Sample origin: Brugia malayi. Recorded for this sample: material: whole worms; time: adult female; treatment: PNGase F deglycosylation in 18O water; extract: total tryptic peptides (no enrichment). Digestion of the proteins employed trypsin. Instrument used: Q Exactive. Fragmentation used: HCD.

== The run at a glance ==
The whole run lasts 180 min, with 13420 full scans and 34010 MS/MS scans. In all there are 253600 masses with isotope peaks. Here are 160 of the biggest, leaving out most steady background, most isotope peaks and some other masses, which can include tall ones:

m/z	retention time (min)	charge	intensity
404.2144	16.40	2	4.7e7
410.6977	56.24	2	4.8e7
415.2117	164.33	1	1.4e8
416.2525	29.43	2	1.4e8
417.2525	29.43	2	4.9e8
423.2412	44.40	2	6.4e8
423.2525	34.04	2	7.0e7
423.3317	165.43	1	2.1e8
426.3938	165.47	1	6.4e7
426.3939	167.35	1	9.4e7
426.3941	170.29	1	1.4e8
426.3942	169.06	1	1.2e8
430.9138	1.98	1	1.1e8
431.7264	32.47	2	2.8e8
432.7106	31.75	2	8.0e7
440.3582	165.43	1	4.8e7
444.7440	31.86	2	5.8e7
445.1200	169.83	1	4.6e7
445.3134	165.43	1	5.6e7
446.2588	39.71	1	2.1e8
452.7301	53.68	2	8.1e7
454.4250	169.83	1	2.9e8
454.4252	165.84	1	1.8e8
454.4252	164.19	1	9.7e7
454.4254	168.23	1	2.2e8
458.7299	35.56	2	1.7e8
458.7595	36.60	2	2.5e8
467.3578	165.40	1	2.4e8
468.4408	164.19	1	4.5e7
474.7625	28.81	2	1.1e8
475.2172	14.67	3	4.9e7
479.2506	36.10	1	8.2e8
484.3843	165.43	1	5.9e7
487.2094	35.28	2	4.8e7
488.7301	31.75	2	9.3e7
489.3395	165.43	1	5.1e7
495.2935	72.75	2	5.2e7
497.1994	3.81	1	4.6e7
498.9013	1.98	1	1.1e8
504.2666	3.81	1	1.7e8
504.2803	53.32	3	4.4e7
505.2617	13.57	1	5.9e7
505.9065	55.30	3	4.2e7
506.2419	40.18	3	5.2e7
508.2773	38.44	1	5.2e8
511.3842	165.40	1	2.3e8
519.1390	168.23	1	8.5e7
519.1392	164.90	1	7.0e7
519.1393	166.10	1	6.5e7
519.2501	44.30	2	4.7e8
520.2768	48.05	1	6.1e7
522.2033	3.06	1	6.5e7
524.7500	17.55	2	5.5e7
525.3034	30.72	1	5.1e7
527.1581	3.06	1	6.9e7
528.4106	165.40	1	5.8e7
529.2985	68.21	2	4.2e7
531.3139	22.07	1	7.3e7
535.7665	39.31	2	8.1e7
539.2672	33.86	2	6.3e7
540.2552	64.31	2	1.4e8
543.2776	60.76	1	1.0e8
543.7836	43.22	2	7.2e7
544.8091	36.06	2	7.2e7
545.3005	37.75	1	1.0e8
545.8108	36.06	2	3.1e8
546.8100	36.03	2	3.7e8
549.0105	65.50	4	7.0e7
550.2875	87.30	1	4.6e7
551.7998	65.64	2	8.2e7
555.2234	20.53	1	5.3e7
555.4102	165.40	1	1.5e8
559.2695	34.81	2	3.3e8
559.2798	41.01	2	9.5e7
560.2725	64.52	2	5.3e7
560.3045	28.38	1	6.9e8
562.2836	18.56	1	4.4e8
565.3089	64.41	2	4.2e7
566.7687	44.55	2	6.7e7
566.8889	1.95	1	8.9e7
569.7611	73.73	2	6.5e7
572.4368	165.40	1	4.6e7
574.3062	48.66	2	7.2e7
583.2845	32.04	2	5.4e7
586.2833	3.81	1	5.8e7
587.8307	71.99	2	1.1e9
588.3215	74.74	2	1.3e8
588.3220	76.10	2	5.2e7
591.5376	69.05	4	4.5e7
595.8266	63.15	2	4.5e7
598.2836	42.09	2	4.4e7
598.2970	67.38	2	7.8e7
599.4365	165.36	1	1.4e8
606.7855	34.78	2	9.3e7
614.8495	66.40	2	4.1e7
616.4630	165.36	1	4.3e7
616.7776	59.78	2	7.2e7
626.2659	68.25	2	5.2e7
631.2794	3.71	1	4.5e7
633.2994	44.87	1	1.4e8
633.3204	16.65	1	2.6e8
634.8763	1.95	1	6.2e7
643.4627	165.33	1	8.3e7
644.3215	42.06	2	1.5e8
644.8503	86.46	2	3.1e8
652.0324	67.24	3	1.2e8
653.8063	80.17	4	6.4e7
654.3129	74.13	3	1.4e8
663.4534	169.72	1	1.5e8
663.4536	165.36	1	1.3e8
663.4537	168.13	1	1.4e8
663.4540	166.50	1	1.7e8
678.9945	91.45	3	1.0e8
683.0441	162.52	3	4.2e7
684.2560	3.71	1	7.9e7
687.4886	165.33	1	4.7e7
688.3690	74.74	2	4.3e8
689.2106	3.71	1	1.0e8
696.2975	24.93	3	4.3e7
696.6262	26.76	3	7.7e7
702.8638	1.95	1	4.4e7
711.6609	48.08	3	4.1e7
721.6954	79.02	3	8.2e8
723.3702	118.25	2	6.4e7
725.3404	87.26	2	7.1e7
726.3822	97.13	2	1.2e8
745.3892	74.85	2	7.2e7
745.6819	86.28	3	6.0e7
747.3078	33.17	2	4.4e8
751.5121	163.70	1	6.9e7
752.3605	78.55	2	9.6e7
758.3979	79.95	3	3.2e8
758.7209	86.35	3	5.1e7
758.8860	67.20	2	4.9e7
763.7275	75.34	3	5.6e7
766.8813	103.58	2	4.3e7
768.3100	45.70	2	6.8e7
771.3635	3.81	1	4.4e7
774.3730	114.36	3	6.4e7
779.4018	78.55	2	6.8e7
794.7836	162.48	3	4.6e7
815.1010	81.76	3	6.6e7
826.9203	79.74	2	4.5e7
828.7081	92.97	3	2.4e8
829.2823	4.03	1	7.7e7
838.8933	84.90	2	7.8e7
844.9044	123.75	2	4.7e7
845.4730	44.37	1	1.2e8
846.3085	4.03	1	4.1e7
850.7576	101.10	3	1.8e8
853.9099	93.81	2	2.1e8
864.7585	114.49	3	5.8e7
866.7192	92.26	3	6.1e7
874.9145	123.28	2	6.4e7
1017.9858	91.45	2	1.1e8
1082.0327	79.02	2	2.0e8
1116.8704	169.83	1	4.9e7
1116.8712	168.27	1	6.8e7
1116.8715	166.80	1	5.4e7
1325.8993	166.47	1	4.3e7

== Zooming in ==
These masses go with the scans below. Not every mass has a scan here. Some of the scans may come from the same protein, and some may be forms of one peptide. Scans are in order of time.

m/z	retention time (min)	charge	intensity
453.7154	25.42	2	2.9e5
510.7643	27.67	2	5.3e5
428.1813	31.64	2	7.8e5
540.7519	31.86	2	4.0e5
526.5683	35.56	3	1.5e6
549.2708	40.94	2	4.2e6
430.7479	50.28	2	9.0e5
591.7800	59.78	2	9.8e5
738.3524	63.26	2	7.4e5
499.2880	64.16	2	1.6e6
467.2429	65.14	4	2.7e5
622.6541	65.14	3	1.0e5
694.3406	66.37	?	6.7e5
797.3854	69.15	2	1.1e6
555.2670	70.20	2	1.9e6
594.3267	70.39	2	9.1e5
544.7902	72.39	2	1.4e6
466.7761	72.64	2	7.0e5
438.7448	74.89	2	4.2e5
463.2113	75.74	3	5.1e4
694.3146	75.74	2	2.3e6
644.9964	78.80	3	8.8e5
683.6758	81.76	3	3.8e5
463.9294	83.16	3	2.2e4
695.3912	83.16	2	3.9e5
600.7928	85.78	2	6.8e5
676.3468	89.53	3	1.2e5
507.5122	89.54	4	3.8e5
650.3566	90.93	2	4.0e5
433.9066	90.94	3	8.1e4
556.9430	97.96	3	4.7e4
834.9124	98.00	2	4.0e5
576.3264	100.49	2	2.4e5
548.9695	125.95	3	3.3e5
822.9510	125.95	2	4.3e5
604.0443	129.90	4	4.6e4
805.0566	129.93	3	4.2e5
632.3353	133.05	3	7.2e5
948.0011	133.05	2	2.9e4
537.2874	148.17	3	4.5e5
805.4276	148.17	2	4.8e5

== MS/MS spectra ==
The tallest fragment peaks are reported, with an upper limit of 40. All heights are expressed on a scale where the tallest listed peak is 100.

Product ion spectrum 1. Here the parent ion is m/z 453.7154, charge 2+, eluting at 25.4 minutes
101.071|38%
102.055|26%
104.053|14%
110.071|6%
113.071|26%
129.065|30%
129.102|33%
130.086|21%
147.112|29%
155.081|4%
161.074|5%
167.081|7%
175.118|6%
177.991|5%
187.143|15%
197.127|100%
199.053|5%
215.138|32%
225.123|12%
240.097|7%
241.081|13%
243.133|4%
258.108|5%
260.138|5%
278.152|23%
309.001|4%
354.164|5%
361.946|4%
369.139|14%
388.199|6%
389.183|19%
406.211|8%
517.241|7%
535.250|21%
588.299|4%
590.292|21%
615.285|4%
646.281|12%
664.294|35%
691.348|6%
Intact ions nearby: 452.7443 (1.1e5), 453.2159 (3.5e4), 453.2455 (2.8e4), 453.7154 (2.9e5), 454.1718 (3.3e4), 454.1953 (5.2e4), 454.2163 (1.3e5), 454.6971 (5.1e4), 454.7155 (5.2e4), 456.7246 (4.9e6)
Fragment assignments: 147.112 y1; 278.152 y2; 406.211 y3; 535.250 y4; 664.294 y5; 243.133 b2; 129.102 y1-18; 130.086 y1-17; 388.199 y3-18; 389.183 y3-17; 517.241 y4-18; 646.281 y5-18; 225.123 b2-18; 354.164 b3-18; 102.055 a1; 215.138 a2; 240.097 internal EQ-18; 258.108 internal EQ; 101.071 imm. Q; 104.053 imm. M
Potential peptides:
- EIEEQMK (fairly high, 90%)

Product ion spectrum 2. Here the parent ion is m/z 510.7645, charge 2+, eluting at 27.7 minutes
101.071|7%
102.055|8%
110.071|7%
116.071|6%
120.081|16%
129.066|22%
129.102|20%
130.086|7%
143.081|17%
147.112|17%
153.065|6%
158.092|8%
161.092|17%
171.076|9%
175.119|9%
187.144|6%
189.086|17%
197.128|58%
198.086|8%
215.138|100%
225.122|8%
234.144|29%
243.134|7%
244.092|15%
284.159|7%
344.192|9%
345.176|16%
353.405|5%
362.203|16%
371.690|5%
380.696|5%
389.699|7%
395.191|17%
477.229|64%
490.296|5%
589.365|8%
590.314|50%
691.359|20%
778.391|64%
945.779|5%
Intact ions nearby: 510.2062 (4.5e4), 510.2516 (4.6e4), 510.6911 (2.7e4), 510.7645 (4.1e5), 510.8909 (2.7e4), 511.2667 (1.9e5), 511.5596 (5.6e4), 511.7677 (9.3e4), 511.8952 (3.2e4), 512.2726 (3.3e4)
Fragment assignments: 147.112 y1; 234.144 y2; 362.203 y3; 477.229 y4; 590.314 y5; 691.359 y6; 778.391 y7; 389.699 y7(2+); 243.134 b2; 129.102 y1-18; 130.086 y1-17; 344.192 y3-18; 345.176 y3-17; 380.696 y7-18(2+); 225.122 b2-18; 102.055 a1; 215.138 a2; 161.092 internal ST-28; 171.076 internal ST-18; 189.086 internal ST; 244.092 internal DQ; 101.071 imm. Q
Potential peptides:
- EISTIDQSK (high, 99%)

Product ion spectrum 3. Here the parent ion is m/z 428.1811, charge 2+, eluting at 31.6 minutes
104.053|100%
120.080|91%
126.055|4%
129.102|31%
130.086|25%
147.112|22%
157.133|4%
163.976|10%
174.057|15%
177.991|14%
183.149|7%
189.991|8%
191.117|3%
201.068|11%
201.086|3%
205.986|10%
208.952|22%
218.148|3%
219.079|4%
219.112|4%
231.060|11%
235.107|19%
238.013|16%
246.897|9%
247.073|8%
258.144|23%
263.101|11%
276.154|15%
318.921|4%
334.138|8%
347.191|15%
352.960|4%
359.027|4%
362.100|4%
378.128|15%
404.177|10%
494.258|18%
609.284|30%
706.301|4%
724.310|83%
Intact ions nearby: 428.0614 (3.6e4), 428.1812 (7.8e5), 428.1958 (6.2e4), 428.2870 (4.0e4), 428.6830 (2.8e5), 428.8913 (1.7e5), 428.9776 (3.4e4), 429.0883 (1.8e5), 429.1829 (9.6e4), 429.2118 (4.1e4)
Fragment assignments: 147.112 y1; 276.154 y2; 347.191 y3; 494.258 y4; 609.284 y5; 724.310 y6; 247.073 b2; 362.100 b3; 129.102 y1-18; 130.086 y1-17; 258.144 y2-18; 706.301 y6-18; 219.079 a2; 191.117 internal FA-28; 201.086 internal AE; 219.112 internal FA; 231.060 internal DD; 235.107 internal DF-28; 263.101 internal DF; 334.138 internal DFA; 378.128 internal DDF; 104.053 imm. M; 120.080 imm. F
Potential peptides:
- MDDFAEK (high, 99%)

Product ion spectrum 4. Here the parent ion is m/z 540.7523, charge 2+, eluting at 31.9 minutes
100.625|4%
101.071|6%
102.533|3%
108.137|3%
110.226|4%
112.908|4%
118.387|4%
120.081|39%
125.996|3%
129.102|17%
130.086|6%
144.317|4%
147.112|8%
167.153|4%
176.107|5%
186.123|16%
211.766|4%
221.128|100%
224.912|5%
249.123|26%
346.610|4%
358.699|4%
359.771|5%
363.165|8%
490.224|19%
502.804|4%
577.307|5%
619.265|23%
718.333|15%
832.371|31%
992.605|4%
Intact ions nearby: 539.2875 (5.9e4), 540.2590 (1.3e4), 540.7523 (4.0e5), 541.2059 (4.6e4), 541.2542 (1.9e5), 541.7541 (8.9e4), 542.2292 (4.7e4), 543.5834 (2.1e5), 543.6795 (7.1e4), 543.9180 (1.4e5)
Fragment assignments: 147.112 y1; 490.224 y5; 619.265 y6; 718.333 y7; 832.371 y8; 249.123 b2; 363.165 b3; 129.102 y1-18; 130.086 y1-17; 221.128 a2; 120.081 imm. F
Potential peptides:
- TFNVEGGNDK (high, 99%)

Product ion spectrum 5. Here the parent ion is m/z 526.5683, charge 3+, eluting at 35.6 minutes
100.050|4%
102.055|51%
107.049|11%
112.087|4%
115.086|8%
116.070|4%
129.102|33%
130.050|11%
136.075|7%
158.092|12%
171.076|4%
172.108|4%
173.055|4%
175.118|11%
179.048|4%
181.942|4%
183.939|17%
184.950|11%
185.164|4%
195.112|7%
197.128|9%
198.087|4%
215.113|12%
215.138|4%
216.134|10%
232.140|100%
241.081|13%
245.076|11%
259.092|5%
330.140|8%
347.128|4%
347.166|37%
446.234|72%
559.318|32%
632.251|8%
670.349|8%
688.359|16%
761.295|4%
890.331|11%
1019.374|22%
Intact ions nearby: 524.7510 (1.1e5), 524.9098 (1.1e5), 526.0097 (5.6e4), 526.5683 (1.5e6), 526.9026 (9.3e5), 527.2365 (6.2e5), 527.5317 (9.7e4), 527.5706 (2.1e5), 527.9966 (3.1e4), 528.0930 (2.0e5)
Fragment assignments: 175.118 y1; 232.140 y2; 347.166 y3; 446.234 y4; 559.318 y5; 688.359 y6; 216.134 b2; 632.251 b6; 761.295 b7; 890.331 b8; 1019.374 b9; 158.092 y1-17; 215.113 y2-17; 330.140 y3-17; 670.349 y6-18; 173.055 internal GD; 241.081 internal EE-18; 245.076 internal DE; 259.092 internal EE; 102.055 imm. E; 112.087 imm. R-17
Potential peptides:
- SKDEGDEEEIVDGR (high, 98%)

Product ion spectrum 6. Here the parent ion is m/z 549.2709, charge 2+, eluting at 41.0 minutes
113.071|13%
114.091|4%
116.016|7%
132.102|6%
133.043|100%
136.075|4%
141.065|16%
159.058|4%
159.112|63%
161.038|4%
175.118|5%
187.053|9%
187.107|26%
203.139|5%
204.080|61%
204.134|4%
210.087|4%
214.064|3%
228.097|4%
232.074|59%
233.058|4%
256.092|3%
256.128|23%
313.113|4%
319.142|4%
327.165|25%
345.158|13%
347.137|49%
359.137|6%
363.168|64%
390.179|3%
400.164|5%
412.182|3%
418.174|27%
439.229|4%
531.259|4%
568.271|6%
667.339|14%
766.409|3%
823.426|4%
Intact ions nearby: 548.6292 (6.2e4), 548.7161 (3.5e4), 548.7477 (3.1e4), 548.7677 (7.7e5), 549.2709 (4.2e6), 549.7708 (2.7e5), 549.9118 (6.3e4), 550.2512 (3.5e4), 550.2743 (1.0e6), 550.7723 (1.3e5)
Fragment assignments: 175.118 y1; 439.229 y3; 568.271 y4; 667.339 y5; 766.409 y6; 823.426 y7; 256.092 b3-18; 313.113 b4-18; 412.182 b5-18; 136.075 imm. Y
Potential peptides:
- DGTGVVEYTR isolated at M+1 (fairly high, 90%)

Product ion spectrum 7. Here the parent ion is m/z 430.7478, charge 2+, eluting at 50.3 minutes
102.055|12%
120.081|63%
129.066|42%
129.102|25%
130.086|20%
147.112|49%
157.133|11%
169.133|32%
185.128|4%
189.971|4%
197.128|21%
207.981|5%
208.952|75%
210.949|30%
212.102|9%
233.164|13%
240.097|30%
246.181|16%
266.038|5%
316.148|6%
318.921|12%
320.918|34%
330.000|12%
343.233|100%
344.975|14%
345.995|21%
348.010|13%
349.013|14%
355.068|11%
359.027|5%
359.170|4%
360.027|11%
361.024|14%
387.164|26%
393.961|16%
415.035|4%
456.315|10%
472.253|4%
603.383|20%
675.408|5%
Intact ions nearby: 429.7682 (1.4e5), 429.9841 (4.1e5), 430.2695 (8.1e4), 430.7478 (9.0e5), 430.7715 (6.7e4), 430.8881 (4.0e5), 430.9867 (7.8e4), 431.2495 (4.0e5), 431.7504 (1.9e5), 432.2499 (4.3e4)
Fragment assignments: 147.112 y1; 246.181 y2; 343.233 y3; 456.315 y4; 603.383 y5; 129.102 y1-18; 130.086 y1-17; 240.097 b2-18; 387.164 b3-18; 102.055 a1; 169.133 internal PV-28; 197.128 internal PV; 120.081 imm. F
Potential peptides:
- EQFIPVK (high, 99%)

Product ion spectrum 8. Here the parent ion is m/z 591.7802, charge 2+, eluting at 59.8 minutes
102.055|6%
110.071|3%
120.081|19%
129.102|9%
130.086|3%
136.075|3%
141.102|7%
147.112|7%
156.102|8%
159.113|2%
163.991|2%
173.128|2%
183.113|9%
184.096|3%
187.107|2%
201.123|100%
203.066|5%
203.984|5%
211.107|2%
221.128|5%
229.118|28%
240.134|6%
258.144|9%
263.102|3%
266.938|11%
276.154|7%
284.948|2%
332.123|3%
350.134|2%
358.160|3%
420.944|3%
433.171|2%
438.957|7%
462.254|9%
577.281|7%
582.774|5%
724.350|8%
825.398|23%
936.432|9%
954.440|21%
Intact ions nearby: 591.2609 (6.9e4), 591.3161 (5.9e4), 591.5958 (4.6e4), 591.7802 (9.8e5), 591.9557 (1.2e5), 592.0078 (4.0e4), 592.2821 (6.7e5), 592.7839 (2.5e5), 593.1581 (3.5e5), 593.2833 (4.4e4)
Fragment assignments: 147.112 y1; 276.154 y2; 462.254 y4; 577.281 y5; 724.350 y6; 825.398 y7; 954.440 y8; 229.118 b2; 358.160 b3; 129.102 y1-18; 130.086 y1-17; 258.144 y2-18; 936.432 y8-18; 211.107 b2-18; 201.123 a2; 582.774 precursor-18(2+); 159.113 internal SV-28; 187.107 internal SV; 203.066 internal DS; 263.102 internal FD; 332.123 internal FDS-18; 350.134 internal FDS; 102.055 imm. E; 120.081 imm. F
Potential peptides:
- DLETFDSVEK (high, 99%)

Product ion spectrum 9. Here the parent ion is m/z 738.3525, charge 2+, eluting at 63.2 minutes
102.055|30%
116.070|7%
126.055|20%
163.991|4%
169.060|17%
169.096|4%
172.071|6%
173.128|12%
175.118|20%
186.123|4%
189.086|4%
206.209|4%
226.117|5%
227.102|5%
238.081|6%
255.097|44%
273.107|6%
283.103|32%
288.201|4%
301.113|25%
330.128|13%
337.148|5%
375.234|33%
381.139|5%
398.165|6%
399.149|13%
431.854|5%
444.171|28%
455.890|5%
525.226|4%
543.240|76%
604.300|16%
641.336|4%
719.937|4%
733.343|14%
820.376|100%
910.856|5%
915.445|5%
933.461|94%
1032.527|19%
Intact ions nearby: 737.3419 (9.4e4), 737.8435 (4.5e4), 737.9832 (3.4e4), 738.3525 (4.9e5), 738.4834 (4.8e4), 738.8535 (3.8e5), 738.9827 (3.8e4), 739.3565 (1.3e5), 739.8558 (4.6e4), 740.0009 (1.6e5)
Fragment assignments: 175.118 y1; 288.201 y2; 375.234 y3; 604.300 y5; 733.343 y6; 820.376 y7; 933.461 y8; 1032.527 y9; 273.107 b2; 330.128 b3; 444.171 b4; 543.240 b5; 915.445 y8-18; 255.097 b2-18; 525.226 b5-18; 116.070 a1; 172.071 internal GN; 283.103 internal EGN-18; 301.113 internal EGN; 102.055 imm. E
Potential peptides:
- [+42.0106]-TEGNVISENDSIR (high, 99%)

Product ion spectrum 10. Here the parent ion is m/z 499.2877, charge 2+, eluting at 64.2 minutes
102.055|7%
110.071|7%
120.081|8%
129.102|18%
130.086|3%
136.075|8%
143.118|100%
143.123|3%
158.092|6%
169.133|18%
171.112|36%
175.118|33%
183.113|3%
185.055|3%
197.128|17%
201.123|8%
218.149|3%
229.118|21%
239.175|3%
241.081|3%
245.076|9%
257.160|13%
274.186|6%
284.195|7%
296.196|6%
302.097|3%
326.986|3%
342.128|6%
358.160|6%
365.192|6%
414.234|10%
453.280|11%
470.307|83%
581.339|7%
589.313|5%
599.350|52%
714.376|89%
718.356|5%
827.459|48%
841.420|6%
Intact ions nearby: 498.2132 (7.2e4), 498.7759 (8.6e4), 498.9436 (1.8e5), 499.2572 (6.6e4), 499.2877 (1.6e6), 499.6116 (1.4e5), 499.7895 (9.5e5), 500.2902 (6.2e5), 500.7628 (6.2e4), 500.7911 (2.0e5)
Fragment assignments: 175.118 y1; 274.186 y2; 470.307 y4; 599.350 y5; 714.376 y6; 827.459 y7; 414.234 y7(2+); 171.112 b2; 284.195 b3; 158.092 y1-17; 257.160 y2-17; 453.280 y4-17; 581.339 y5-18; 143.118 a2; 169.133 internal PV-28; 197.128 internal PV; 201.123 internal LD-28; 229.118 internal LD; 245.076 internal DE; 296.196 internal PVV; 342.128 internal DEP; 358.160 internal LDE; 102.055 imm. E
Potential peptides:
- GLLDEPVVR (high, 99%)

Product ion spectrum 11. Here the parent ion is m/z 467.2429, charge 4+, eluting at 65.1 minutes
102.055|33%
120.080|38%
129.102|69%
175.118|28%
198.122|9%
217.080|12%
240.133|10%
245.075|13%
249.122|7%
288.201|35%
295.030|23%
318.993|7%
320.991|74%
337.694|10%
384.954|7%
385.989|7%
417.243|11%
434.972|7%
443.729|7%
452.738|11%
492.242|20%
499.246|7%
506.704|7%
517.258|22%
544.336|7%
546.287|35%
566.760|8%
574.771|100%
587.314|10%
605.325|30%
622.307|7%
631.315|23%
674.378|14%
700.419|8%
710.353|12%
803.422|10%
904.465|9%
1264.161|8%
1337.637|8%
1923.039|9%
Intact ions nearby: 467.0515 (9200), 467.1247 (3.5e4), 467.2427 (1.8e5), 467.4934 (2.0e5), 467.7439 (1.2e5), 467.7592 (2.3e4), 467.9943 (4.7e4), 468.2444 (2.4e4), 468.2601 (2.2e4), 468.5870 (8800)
Fragment assignments: 175.118 y1; 288.201 y2; 417.243 y3; 546.287 y4; 674.378 y5; 337.694 y5(2+); 803.422 y6; 904.465 y7; 452.738 y7(2+); 517.258 y8(2+); 574.771 y9(2+); 631.315 y10(2+); 492.242 b4; 605.325 b5; 443.729 y7-18(2+); 622.307 y10-18(2+); 198.122 b2-18; 587.314 b5-18; 217.080 internal DE-28; 245.075 internal DE; 102.055 imm. E; 120.080 imm. F
Potential peptides:
- SKFELLDETEKEELR (high, 98%)

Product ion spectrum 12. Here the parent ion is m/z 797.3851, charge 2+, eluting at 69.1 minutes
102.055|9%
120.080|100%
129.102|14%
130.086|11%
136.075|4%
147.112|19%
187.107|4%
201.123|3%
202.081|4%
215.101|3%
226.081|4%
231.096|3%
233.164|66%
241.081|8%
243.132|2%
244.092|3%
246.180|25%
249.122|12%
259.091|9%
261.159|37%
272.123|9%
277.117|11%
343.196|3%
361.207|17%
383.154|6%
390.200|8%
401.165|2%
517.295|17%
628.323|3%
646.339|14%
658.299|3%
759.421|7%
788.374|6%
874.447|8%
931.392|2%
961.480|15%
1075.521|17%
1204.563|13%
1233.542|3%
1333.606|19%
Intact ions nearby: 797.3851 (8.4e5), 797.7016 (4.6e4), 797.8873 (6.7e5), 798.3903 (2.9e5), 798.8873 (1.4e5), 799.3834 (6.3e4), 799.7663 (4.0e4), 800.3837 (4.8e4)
Fragment assignments: 147.112 y1; 246.180 y2; 361.207 y3; 517.295 y5; 646.339 y6; 759.421 y7; 874.447 y8; 961.480 y9; 1075.521 y10; 1204.563 y11; 1333.606 y12; 261.159 b2; 390.200 b3; 129.102 y1-18; 130.086 y1-17; 343.196 y3-18; 628.323 y6-18; 658.299 y12-18(2+); 931.392 b8-17; 233.164 a2; 788.374 precursor-18(2+); 187.107 internal VD-28; 202.081 internal NS; 215.101 internal VD; 226.081 internal EN-18; 231.096 internal EE-28; 241.081 internal EE-18; 243.132 internal IE; 244.092 internal EN; 249.122 internal FE-28; 259.091 internal EE; 272.123 internal GVD; 277.117 internal FE; 401.165 internal EGVD; 102.055 imm. E; 120.080 imm. F
Potential peptides:
- LFEENSDIEGVDVK (high, 99%)

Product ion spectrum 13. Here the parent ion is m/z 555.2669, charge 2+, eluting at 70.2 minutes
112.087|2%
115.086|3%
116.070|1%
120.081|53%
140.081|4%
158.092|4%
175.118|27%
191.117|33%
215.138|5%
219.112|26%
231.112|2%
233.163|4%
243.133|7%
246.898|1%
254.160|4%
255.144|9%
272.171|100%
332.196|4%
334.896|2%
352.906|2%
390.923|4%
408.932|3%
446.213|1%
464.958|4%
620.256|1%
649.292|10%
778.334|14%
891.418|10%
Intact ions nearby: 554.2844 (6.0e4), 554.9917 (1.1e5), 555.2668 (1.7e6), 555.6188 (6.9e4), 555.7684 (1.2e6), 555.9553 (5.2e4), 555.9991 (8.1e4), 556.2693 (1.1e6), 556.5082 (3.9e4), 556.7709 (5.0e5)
Fragment assignments: 175.118 y1; 272.171 y2; 649.292 y5; 778.334 y6; 891.418 y7; 446.213 y7(2+); 219.112 b2; 332.196 b3; 158.092 y1-17; 254.160 y2-18; 255.144 y2-17; 191.117 a2; 215.138 internal IE-28; 243.133 internal IE; 112.087 imm. R-17; 120.081 imm. F
Potential peptides:
- AFIEFDDPR (high, 99%)

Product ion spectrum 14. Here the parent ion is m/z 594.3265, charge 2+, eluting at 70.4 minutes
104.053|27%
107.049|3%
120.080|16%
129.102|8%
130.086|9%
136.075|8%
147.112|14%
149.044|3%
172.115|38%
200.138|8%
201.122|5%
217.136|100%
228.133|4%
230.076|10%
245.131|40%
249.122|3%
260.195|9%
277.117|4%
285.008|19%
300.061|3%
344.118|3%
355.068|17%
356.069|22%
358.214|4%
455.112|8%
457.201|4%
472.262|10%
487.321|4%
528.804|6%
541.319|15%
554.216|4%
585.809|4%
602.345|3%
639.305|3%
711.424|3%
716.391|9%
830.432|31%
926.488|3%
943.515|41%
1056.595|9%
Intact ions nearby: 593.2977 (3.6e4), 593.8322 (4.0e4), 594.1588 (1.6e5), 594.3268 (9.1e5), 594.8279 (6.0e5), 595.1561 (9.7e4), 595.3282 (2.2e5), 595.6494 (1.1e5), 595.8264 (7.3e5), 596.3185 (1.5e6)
Fragment assignments: 147.112 y1; 260.195 y2; 487.321 y4; 602.345 y5; 716.391 y6; 830.432 y7; 943.515 y8; 1056.595 y9; 528.804 y9(2+); 245.131 b2; 358.214 b3; 129.102 y1-18; 130.086 y1-17; 926.488 y8-17; 217.136 a2; 585.809 precursor-17(2+); 200.138 internal LN-28; 228.133 internal LN; 230.076 internal ND; 344.118 internal NND; 457.201 internal LNND; 104.053 imm. M
Potential peptides:
- MLLNNDNLLK (high, 99%)

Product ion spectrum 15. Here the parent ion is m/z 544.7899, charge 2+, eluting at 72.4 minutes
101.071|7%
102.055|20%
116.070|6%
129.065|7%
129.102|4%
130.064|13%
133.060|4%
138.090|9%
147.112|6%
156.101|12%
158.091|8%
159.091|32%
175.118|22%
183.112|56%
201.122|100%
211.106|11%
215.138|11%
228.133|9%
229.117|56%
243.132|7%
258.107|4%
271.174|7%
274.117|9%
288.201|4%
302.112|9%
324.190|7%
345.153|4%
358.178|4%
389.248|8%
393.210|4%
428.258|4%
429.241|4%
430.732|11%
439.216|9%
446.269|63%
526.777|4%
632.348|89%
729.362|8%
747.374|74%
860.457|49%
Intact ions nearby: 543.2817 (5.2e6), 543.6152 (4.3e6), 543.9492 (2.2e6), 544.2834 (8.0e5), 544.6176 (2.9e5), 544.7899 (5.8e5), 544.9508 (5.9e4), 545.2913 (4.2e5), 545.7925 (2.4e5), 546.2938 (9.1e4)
Fragment assignments: 175.118 y1; 288.201 y2; 389.248 y3; 446.269 y4; 632.348 y5; 747.374 y6; 860.457 y7; 430.732 y7(2+); 229.117 b2; 158.091 y1-17; 271.174 y2-17; 428.258 y4-18; 429.241 y4-17; 729.362 y6-18; 211.106 b2-18; 324.190 b3-18; 439.216 b4-18; 102.055 a1; 201.122 a2; 215.138 internal TI; 274.117 internal DW-28; 302.112 internal DW; 345.153 internal WGT; 159.091 imm. W
Potential peptides:
- EVIDWGTIR (high, 99%)

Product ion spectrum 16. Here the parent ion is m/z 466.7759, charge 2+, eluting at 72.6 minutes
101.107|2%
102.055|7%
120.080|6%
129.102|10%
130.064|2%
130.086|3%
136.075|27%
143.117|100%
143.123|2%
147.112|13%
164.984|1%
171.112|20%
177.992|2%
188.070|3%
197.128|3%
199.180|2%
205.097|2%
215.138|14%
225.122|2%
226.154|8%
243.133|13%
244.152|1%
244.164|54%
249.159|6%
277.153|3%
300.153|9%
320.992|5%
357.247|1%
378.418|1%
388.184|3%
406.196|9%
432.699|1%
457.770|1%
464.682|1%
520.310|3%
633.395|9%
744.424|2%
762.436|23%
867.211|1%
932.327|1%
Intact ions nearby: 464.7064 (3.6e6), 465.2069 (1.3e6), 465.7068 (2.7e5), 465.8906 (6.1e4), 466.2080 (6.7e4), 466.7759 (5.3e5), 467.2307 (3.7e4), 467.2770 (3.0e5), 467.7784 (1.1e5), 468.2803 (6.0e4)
Fragment assignments: 147.112 y1; 244.164 y2; 357.247 y3; 520.310 y4; 633.395 y5; 762.436 y6; 171.112 b2; 300.153 b3; 129.102 y1-18; 130.086 y1-17; 226.154 y2-18; 744.424 y6-18; 143.117 a2; 457.770 precursor-18(2+); 215.138 internal IE-28; 225.122 internal IE-18; 243.133 internal IE; 249.159 internal LY-28; 277.153 internal LY; 388.184 internal ELY-18; 406.196 internal ELY; 101.107 imm. K; 102.055 imm. E; 136.075 imm. Y
Potential peptides:
- GIELYIPK (fairly high, 95%)

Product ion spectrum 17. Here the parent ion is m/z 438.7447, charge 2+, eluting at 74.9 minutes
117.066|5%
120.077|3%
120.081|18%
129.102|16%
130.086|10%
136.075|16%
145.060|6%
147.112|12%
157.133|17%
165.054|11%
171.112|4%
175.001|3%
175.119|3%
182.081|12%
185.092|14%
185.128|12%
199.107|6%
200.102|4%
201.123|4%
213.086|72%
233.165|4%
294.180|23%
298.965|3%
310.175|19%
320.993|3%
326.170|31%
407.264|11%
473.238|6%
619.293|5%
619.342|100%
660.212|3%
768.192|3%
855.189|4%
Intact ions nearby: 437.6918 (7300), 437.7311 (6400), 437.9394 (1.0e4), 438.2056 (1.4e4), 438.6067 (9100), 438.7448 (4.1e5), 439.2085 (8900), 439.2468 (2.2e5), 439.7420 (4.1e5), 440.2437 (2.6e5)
Fragment assignments: 147.112 y1; 294.180 y2; 407.264 y3; 619.342 y5; 310.175 y5(2+); 145.060 b2; 129.102 y1-18; 130.086 y1-17; 117.066 a2; 171.112 internal GI; 185.092 internal PD-28; 213.086 internal PD; 326.170 internal IPD; 473.238 internal PDIF; 120.081 imm. F
Potential peptides:
- SGIPDIFK (fairly high, 85%)

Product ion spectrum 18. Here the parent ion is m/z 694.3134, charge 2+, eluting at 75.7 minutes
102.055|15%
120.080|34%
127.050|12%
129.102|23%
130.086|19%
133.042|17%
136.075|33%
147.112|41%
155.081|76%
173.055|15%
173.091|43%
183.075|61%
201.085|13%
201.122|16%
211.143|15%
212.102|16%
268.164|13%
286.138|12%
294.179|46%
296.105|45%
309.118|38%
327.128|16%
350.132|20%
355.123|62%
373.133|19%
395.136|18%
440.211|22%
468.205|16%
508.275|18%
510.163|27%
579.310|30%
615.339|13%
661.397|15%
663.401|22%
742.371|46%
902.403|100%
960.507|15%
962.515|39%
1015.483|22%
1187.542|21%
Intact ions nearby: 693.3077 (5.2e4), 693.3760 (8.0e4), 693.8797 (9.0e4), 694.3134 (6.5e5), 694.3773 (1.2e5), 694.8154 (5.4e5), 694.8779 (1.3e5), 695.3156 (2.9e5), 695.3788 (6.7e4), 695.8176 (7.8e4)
Fragment assignments: 147.112 y1; 294.179 y2; 508.275 y4; 579.310 y5; 742.371 y6; 902.403 y7; 1015.483 y8; 1187.542 y10; 201.085 b2; 373.133 b4; 129.102 y1-18; 130.086 y1-17; 183.075 b2-18; 355.123 b4-18; 468.205 b5-18; 102.055 a1; 173.091 a2; 173.055 internal GD; 286.138 internal GDI; 350.132 internal YAD; 395.136 internal C[+57.0215]YA; 510.163 internal C[+57.0215]YAD; 120.080 imm. F; 133.042 imm. C(cam); 136.075 imm. Y
Potential peptides:
- EAGDIC[+57.0215]YADVFK (high, 99%)

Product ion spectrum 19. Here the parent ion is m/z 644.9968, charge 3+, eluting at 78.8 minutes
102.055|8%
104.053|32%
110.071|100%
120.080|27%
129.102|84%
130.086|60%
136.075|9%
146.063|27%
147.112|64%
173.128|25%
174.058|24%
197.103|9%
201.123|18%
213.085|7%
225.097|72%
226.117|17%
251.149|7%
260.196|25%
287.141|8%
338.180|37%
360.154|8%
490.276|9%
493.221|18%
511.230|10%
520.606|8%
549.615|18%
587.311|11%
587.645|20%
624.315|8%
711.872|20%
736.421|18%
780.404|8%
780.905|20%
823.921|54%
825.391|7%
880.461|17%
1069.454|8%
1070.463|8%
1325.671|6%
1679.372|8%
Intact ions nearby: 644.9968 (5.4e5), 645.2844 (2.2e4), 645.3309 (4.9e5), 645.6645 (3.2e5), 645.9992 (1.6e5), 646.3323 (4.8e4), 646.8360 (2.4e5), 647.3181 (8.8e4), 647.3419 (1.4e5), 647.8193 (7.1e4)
Fragment assignments: 147.112 y1; 260.196 y2; 736.421 y6; 490.276 y8(2+); 711.872 y12(2+); 780.404 y13(2+); 520.606 y13(3+); 823.921 y14(2+); 549.615 y14(3+); 880.461 y15(2+); 587.311 y15(3+); 174.058 b1; 287.141 b2; 511.230 b4; 624.315 b5; 825.391 b7; 1069.454 b9; 129.102 y1-18; 130.086 y1-17; 493.221 b4-18; 146.063 a1; 173.128 internal IS-28; 197.103 internal SH-28; 201.123 internal IS; 225.097 internal SH; 251.149 internal HI; 338.180 internal ISH; 102.055 imm. E; 104.053 imm. M; 110.071 imm. H; 120.080 imm. F; 587.645 y15(3+) M+1; 1070.463 b9 M+1
Potential peptides:
- [+42.0106]-MISHINSEDKFETVLK (high, 99%)

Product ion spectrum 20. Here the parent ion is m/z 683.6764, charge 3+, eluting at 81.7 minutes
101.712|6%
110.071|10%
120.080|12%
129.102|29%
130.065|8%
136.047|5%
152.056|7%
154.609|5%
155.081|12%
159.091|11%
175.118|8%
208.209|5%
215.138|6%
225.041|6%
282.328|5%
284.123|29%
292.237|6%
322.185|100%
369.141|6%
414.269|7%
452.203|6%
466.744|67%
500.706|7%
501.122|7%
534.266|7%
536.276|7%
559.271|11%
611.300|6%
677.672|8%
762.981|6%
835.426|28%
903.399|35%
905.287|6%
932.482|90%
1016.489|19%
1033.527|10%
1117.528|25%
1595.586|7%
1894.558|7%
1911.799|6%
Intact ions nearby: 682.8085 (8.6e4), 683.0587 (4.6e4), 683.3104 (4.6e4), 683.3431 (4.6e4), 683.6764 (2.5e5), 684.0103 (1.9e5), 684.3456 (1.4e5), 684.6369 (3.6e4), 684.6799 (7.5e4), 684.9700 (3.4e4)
Fragment assignments: 175.118 y1; 322.185 y2; 536.276 y4; 835.426 y7; 932.482 y8; 466.744 y8(2+); 1033.527 y9; 903.399 b9; 452.203 b9(2+); 1016.489 b10; 1117.528 b11; 559.271 b11(2+); 677.672 precursor-18(3+); 155.081 internal PG; 215.138 internal LT; 284.123 internal PGE; 611.300 internal PGELVD; 120.080 imm. F
Potential peptides:
- KVDVDSSGDLTPGELVDFR (fairly high, 90%)

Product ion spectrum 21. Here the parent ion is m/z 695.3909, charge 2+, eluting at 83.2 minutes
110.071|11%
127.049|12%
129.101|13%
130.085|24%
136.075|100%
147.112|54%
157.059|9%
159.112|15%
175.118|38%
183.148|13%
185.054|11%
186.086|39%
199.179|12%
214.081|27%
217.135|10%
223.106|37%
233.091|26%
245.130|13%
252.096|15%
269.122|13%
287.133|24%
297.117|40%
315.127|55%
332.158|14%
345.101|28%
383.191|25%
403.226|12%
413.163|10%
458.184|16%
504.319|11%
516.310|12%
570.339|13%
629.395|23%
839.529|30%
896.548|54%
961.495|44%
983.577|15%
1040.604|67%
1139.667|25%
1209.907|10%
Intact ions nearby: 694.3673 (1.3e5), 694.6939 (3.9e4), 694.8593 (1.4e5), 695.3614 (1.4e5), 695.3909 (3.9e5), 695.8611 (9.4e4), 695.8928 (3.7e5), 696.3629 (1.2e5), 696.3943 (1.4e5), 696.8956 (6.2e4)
Fragment assignments: 175.118 y1; 403.226 y3; 516.310 y4; 629.395 y5; 839.529 y7; 896.548 y8; 983.577 y9; 1040.604 y10; 1139.667 y11; 570.339 y11(2+); 233.091 b2-18; 332.158 b3-18; 223.106 a2; 136.075 imm. Y
Potential peptides:
- YSVGSGPILIIDR (high, 99%)

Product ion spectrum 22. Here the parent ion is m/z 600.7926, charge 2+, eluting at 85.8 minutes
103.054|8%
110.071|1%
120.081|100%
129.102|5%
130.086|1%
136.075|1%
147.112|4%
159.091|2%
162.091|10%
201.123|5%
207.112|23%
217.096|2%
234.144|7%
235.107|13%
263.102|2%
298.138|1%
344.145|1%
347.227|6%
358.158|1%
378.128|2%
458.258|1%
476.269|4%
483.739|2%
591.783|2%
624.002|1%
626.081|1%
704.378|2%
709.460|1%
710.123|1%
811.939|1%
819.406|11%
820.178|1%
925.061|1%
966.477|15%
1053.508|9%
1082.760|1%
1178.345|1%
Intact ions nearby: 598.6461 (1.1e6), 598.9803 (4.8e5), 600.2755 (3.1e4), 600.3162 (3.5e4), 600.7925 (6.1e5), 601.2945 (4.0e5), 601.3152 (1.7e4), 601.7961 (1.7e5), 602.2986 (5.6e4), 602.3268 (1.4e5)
Fragment assignments: 147.112 y1; 234.144 y2; 347.227 y3; 476.269 y4; 704.378 y6; 819.406 y7; 966.477 y8; 483.739 y8(2+); 1053.508 y9; 235.107 b2; 129.102 y1-18; 130.086 y1-17; 458.258 y4-18; 217.096 b2-18; 207.112 a2; 591.783 precursor-18(2+); 201.123 internal LS; 263.102 internal FD; 344.145 internal DDI; 358.158 internal DIE; 378.128 internal FDD; 120.081 imm. F
Potential peptides:
- FSFDDIELSK (high, 99%)

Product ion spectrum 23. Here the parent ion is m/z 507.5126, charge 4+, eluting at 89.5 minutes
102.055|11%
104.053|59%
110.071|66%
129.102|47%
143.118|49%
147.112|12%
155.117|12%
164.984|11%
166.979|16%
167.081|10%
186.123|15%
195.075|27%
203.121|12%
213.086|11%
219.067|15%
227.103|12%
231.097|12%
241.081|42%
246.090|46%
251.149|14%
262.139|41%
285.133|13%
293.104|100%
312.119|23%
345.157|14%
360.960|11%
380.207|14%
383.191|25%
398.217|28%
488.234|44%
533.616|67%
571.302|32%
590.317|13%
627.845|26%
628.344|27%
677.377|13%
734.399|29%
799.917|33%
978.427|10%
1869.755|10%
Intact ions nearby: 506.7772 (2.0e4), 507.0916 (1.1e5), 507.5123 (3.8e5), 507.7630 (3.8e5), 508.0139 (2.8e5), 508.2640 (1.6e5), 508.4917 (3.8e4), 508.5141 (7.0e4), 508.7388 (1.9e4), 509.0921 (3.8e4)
Fragment assignments: 147.112 y1; 262.139 y2; 488.234 y4; 571.302 y9(2+); 627.845 y10(2+); 677.377 y11(2+); 734.399 y12(2+); 799.917 y13(2+); 533.616 y13(3+); 590.317 y15(3+); 129.102 y1-18; 241.081 b2-18; 312.119 b3-18; 102.055 a1; 231.097 a2; 227.103 internal PE; 246.090 internal MN; 251.149 internal LH; 285.133 internal HF; 345.157 internal VMN; 398.217 internal LHF; 104.053 imm. M; 110.071 imm. H; 628.344 y10(2+) M+1
Potential peptides:
- EEAVMNVLHFLQKPEDK (high, 99%)

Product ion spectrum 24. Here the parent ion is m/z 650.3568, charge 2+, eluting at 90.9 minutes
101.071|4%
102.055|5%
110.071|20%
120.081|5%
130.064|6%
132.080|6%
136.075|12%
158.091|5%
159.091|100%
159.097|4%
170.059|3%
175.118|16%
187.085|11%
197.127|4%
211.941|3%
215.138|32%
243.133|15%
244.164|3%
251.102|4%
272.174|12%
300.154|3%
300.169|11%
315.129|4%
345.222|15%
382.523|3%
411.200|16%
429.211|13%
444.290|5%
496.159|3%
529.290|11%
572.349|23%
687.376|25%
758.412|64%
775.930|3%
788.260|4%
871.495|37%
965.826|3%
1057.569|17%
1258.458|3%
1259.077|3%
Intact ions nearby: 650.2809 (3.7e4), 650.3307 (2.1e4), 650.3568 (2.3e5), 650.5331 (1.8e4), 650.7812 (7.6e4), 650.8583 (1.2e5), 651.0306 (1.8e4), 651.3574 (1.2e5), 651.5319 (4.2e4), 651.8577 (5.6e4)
Fragment assignments: 175.118 y1; 345.222 y3; 444.290 y4; 572.349 y5; 687.376 y6; 758.412 y7; 871.495 y8; 1057.569 y9; 529.290 y9(2+); 243.133 b2; 429.211 b3; 158.091 y1-17; 411.200 b3-18; 102.055 a1; 215.138 a2; 272.174 internal LW-28; 300.154 internal LAD; 300.169 internal LW; 315.129 internal ADQ; 101.071 imm. Q; 159.091 imm. W
Potential peptides:
- ELWLADQVGIR (high, 99%)

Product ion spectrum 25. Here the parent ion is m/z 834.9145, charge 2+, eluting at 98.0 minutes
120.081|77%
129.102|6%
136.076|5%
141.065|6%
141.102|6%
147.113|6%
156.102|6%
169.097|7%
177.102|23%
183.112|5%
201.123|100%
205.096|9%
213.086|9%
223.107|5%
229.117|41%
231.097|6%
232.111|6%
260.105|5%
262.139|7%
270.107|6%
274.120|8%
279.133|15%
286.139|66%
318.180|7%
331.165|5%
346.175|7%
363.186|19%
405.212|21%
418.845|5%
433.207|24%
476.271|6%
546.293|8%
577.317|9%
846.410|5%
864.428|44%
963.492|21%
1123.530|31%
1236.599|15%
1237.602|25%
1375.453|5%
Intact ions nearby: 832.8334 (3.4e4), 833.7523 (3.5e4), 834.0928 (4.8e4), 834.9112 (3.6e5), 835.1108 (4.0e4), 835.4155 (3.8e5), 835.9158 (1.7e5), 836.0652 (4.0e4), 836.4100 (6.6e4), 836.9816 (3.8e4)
Fragment assignments: 147.113 y1; 262.139 y2; 363.186 y3; 476.271 y4; 577.317 y5; 864.428 y8; 963.492 y9; 1123.530 y10; 1236.599 y11; 229.117 b2; 286.139 b3; 433.207 b4; 546.293 b5; 129.102 y1-18; 846.410 y8-18; 201.123 a2; 405.212 a4; 177.102 internal GF-28; 205.096 internal GF; 213.086 internal TE-18; 231.097 internal TE; 232.111 internal C[+57.0215]V-28; 260.105 internal C[+57.0215]V; 274.120 internal LC[+57.0215]; 318.180 internal IGF; 120.081 imm. F
Potential peptides:
- DIGFLC[+57.0215]VGTETLTDK (high, 99%)

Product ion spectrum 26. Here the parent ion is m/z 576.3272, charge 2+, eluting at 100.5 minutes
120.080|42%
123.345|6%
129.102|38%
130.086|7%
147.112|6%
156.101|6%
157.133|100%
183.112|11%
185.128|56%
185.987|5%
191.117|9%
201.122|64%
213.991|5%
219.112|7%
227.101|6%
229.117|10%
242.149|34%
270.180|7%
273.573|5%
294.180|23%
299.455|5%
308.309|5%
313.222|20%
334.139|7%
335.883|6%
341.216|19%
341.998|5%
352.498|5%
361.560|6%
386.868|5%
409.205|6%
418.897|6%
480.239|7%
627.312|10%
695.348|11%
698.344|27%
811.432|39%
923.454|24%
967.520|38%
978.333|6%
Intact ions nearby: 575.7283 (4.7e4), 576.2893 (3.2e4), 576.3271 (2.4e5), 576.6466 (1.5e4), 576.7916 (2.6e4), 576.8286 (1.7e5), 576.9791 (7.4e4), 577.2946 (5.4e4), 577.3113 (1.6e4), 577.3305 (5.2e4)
Fragment assignments: 147.112 y1; 294.180 y2; 409.205 y3; 480.239 y4; 627.312 y5; 698.344 y6; 811.432 y7; 967.520 y9; 185.128 b2; 242.149 b3; 341.216 b4; 129.102 y1-18; 130.086 y1-17; 157.133 a2; 313.222 a4; 191.117 internal AF-28; 219.112 internal AF; 270.180 internal LGV; 334.139 internal FAD; 120.080 imm. F
Potential peptides:
- ALGVLAFADFK (high, 99%)

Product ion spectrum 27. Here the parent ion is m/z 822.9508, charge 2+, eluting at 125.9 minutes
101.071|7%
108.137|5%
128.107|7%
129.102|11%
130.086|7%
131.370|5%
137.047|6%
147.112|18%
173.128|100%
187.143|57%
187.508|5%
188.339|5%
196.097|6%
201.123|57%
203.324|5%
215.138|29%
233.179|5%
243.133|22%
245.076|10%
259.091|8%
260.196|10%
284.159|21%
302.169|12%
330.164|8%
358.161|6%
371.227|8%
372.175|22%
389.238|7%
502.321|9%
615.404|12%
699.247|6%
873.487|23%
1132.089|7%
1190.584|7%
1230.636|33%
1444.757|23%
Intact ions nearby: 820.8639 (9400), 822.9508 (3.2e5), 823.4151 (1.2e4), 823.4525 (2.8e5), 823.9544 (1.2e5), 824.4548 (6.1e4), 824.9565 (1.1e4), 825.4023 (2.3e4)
Fragment assignments: 147.112 y1; 260.196 y2; 389.238 y3; 502.321 y4; 615.404 y5; 873.487 y7; 1230.636 y10; 1444.757 y12; 201.123 b2; 302.169 b3; 129.102 y1-18; 130.086 y1-17; 371.227 y3-18; 284.159 b3-18; 173.128 a2; 187.143 internal TI-28; 215.138 internal TI; 243.133 internal EL; 245.076 internal DE; 259.091 internal EE; 330.164 internal TID; 358.161 internal IDE; 372.175 internal ELE
Potential peptides:
- TVTIDELEELIELK (high, 99%)

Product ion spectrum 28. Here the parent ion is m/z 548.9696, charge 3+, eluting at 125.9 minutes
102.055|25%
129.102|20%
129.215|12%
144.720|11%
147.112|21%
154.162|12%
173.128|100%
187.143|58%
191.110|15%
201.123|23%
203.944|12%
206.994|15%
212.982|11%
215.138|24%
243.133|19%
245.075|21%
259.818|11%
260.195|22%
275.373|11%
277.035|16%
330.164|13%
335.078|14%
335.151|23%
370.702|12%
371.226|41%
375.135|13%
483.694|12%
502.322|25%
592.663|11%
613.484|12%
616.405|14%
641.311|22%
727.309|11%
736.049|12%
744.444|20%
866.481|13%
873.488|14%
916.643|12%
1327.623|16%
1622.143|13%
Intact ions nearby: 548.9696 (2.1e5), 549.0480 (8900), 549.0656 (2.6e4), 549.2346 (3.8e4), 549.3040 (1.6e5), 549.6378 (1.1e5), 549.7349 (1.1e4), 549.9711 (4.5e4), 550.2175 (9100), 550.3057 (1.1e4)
Same neutral mass as scan 27, at another charge and at about the same time. The peaks in common include that scan's b2, y1, y2, y4 and y7.
Fragment assignments: 147.112 y1; 260.195 y2; 502.322 y4; 744.444 y6; 873.488 y7; 201.123 b2; 129.102 y1-18; 371.226 y3-18; 641.311 b6-18; 173.128 a2; 330.164 internal TID; 102.055 imm. E
Potential peptides:
- TVTIDELEELIELK (fairly high, 90%)

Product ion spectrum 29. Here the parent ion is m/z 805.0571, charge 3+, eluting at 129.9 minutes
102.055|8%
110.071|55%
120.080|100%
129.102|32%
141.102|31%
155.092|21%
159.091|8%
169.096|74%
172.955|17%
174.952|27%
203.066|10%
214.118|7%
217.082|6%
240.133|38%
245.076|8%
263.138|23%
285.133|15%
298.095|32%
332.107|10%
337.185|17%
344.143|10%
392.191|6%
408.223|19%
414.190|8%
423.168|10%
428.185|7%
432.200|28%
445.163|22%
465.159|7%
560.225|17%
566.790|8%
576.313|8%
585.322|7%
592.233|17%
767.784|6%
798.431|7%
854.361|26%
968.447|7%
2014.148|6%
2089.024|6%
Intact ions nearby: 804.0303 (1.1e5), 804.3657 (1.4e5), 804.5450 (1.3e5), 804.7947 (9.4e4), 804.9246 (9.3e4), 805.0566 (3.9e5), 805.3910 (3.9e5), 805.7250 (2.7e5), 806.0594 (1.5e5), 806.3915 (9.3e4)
Fragment assignments: 263.138 y2; 423.168 y3; 560.225 y4; 854.361 y6; 585.322 b5; 798.431 b7; 344.143 internal DEV; 408.223 internal IFF; 432.200 internal FFH; 445.163 internal FHC[+57.0215]; 465.159 internal SDFD; 592.233 internal FFHC[+57.0215]; 102.055 imm. E; 110.071 imm. H; 120.080 imm. F
Potential peptides:
- LKDEVVNISDFDAIFFHC[+57.0215]PF (fairly high, 90%)

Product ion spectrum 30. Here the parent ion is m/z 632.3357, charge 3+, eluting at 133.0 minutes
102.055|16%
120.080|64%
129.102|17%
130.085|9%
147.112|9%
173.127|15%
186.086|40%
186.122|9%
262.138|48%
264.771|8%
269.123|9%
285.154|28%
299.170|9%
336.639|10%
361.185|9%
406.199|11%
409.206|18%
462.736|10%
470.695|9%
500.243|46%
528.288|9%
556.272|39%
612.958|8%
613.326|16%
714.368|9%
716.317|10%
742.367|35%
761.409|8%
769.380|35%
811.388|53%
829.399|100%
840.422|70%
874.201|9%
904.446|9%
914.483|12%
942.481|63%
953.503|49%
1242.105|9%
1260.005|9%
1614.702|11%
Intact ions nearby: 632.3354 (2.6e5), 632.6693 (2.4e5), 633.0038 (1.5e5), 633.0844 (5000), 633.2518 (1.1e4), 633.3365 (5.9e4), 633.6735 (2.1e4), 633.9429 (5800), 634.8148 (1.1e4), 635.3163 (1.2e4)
Fragment assignments: 147.112 y1; 262.138 y2; 409.206 y3; 556.272 y4; 769.380 y6; 840.422 y7; 953.503 y8; 500.243 b4; 613.326 b5; 742.367 b6; 829.399 b7; 942.481 b8; 528.288 b9(2+); 129.102 y1-18; 130.085 y1-17; 269.123 b2-17; 811.388 b7-18; 406.199 b7-18(2+); 462.736 b8-18(2+); 102.055 a1; 914.483 a8; 186.086 internal AN; 285.154 internal ANV; 299.170 internal LAN; 361.185 internal NVF; 120.080 imm. F
Potential peptides:
- ERVDLESILANVFFDK (high, 99%)

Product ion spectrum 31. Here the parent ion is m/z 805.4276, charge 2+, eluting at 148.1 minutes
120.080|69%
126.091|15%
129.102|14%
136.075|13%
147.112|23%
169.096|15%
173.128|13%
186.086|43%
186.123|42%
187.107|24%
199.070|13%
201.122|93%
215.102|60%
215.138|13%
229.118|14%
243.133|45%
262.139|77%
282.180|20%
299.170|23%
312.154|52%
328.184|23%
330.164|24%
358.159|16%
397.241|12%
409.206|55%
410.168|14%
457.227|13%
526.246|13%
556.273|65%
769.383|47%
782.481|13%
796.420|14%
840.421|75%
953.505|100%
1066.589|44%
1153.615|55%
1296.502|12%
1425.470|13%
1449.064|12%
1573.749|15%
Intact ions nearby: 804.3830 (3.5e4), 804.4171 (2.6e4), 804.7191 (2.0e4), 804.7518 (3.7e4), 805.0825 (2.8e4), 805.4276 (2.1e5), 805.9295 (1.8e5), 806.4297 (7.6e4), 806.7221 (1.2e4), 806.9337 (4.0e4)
Against scan 30, this peptide measures about 285.14 Da lighter. The peaks in common include that scan's y1, y2, y3, y4, y6, y7 and y8. Shifted by that mass: that scan's b4 to 215.102 (b2 here), b5 to 328.184 (b3 here), b6 to 457.227 (b4 here).
Fragment assignments: 147.112 y1; 262.139 y2; 409.206 y3; 556.273 y4; 769.383 y6; 840.421 y7; 953.505 y8; 1066.589 y9; 1153.615 y10; 215.102 b2; 328.184 b3; 457.227 b4; 129.102 y1-18; 526.246 b5-18; 187.107 a2; 796.420 precursor-18(2+); 173.128 internal SI-28; 186.086 internal AN; 201.122 internal SI; 215.138 internal LE-28; 229.118 internal DL; 243.133 internal LE; 299.170 internal LAN; 312.154 internal LES-18; 330.164 internal LES; 358.159 internal DLE; 410.168 internal FFD; 120.080 imm. F
Potential peptides:
- VDLESILANVFFDK (high, 99%)

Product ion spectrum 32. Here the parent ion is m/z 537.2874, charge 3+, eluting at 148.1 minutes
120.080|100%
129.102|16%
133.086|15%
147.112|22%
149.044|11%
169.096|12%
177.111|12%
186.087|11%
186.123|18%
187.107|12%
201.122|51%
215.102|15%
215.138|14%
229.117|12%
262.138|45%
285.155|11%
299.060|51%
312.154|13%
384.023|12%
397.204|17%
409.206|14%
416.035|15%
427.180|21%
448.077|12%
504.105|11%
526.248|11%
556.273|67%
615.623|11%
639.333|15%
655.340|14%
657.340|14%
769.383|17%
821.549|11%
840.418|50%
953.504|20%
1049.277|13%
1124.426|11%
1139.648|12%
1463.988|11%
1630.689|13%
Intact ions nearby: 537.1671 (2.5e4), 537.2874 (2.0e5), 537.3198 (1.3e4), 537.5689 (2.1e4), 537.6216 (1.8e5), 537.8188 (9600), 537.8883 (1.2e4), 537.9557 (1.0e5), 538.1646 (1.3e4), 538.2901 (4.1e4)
The same neutral mass as scan 31, in a different charge state and at about the same time. Recurring here: scan 31's b2, y1, y2, y3, y4, y6, y7 and y8.
Fragment assignments: 147.112 y1; 262.138 y2; 409.206 y3; 556.273 y4; 655.340 y5; 769.383 y6; 840.418 y7; 953.504 y8; 215.102 b2; 657.340 b6; 129.102 y1-18; 526.248 b5-18; 639.333 b6-18; 187.107 a2; 186.087 internal AN; 201.122 internal SI; 229.117 internal DL; 285.155 internal ANV; 120.080 imm. F
Potential peptides:
- VDLESILANVFFDK (high, 99%)

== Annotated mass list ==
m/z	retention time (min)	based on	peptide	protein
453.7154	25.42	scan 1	EIEEQMK	Histidine acid phosphatase family protein (A0A4E9FXX7)
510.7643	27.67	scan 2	EISTIDQSK	Histidine acid phosphatase family protein (A0A4E9FXX7)
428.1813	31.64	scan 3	MDDFAEK	bma-adsl-1
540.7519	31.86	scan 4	TFNVEGGNDK	Bm6104 (A0A0H5SBI2)
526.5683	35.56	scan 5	SKDEGDEEEIVDGR	Bm8921 (A0A0J9XNK3)
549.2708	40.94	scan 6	DGTGVVEYTR isolated at M+1	Bma-rsp-3.3
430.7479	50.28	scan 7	EQFIPVK	Bma-cap-1
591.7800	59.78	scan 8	DLETFDSVEK	bma-hmgs-1
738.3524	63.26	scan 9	[+42.0106]-TEGNVISENDSIR	Bma-cap-1
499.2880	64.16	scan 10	GLLDEPVVR	Bm8921 (A0A0J9XNK3)
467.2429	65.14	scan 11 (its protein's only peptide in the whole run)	SKFELLDETEKEELR	bma-hmg-5 (rests on one peptide)
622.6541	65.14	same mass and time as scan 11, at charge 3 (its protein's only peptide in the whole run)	SKFELLDETEKEELR	bma-hmg-5 (rests on one peptide)
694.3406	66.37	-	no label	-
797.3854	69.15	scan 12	LFEENSDIEGVDVK	bma-hmgs-1
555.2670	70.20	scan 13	AFIEFDDPR	Bma-rsp-3.3
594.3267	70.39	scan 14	MLLNNDNLLK	Bma-cap-1
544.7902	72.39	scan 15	EVIDWGTIR	bma-adsl-1
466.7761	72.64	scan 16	GIELYIPK	bma-hmgs-1
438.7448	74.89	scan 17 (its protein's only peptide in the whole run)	SGIPDIFK	bma-nrfl-1 (rests on one peptide)
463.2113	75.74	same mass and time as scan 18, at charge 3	EAGDIC[+57.0215]YADVFK	Bma-rsp-3.3
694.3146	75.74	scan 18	EAGDIC[+57.0215]YADVFK	Bma-rsp-3.3
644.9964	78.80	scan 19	[+42.0106]-MISHINSEDKFETVLK	bma-adsl-1
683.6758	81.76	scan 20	KVDVDSSGDLTPGELVDFR	Bma-cbn-1
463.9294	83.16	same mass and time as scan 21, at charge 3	YSVGSGPILIIDR	Bm6104 (A0A0H5SBI2)
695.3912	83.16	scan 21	YSVGSGPILIIDR	Bm6104 (A0A0H5SBI2)
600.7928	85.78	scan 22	FSFDDIELSK	Bm6104 (A0A0H5SBI2)
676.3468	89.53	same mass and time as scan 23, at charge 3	EEAVMNVLHFLQKPEDK	Bm8921 (A0A0J9XNK3)
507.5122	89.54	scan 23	EEAVMNVLHFLQKPEDK	Bm8921 (A0A0J9XNK3)
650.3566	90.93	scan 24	ELWLADQVGIR	bma-hmgs-1
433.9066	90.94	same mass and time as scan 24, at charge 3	ELWLADQVGIR	bma-hmgs-1
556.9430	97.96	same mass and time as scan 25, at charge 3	DIGFLC[+57.0215]VGTETLTDK	bma-hmgs-1
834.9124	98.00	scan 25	DIGFLC[+57.0215]VGTETLTDK	bma-hmgs-1
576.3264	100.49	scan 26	ALGVLAFADFK	bma-hmgs-1
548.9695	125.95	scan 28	TVTIDELEELIELK	Bma-cbn-1
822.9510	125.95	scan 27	TVTIDELEELIELK	Bma-cbn-1
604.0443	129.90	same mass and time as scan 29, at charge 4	LKDEVVNISDFDAIFFHC[+57.0215]PF	bma-hmgs-1
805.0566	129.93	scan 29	LKDEVVNISDFDAIFFHC[+57.0215]PF	bma-hmgs-1
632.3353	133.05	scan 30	ERVDLESILANVFFDK	bma-adsl-1
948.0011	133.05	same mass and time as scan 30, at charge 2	ERVDLESILANVFFDK	bma-adsl-1
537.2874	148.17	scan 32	VDLESILANVFFDK	bma-adsl-1
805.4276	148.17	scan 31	VDLESILANVFFDK	bma-adsl-1

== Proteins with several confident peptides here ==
- Scans 1 and 2: 2 peptides of Histidine acid phosphatase family protein (Bm8502, A0A4E9FXX7). These scans cover residues 44-52 and 264-270 of its 434 residues.
- Scans 3, 15, 19, 30, 31 and 32: 5 peptides of Adenylosuccinate lyase (bma-adsl-1, A0A0I9N4H5). These scans cover residues 1-16, 70-78, 142-148 and 417-432 of its 483 residues.
- Scans 4, 21 and 22: 3 peptides of Bm6104 (Bm6104, A0A0H5SBI2). These scans cover residues 165-177, 286-295 and 357-366 of its 540 residues.
- Scans 5, 10 and 23: 3 peptides of Bm8921 (Bm8921, A0A0J9XNK3). These scans cover residues 19-32, 103-111 and 230-246 of its 408 residues.
- Scans 6, 13 and 18: 3 peptides of RRM domain-containing protein (Bma-rsp-3.3, A0A5S6PD69). These scans cover residues 47-55 and 138-159 of its 237 residues.
- Scans 7, 9 and 14: 3 peptides of F-actin-capping protein subunit alpha (Bma-cap-1, A0A4E9ESR8). These scans cover residues 2-14, 37-46 and 59-65 of its 291 residues.
- Scans 8, 12, 16, 24, 25, 26 and 29: 7 peptides of Hydroxymethylglutaryl-CoA synthase (bma-hmgs-1, A0A0H5S0Z6). These scans cover residues 6-24, 31-40, 82-96, 107-120, 240-259 and 266-276 of its 473 residues.
- Scans 20, 27 and 28: 2 peptides of Calcium-binding protein CBP-1, putative (Bma-cbn-1, A0A4E9F3P8). These scans cover residues 499-512 and 526-544 of its 884 residues.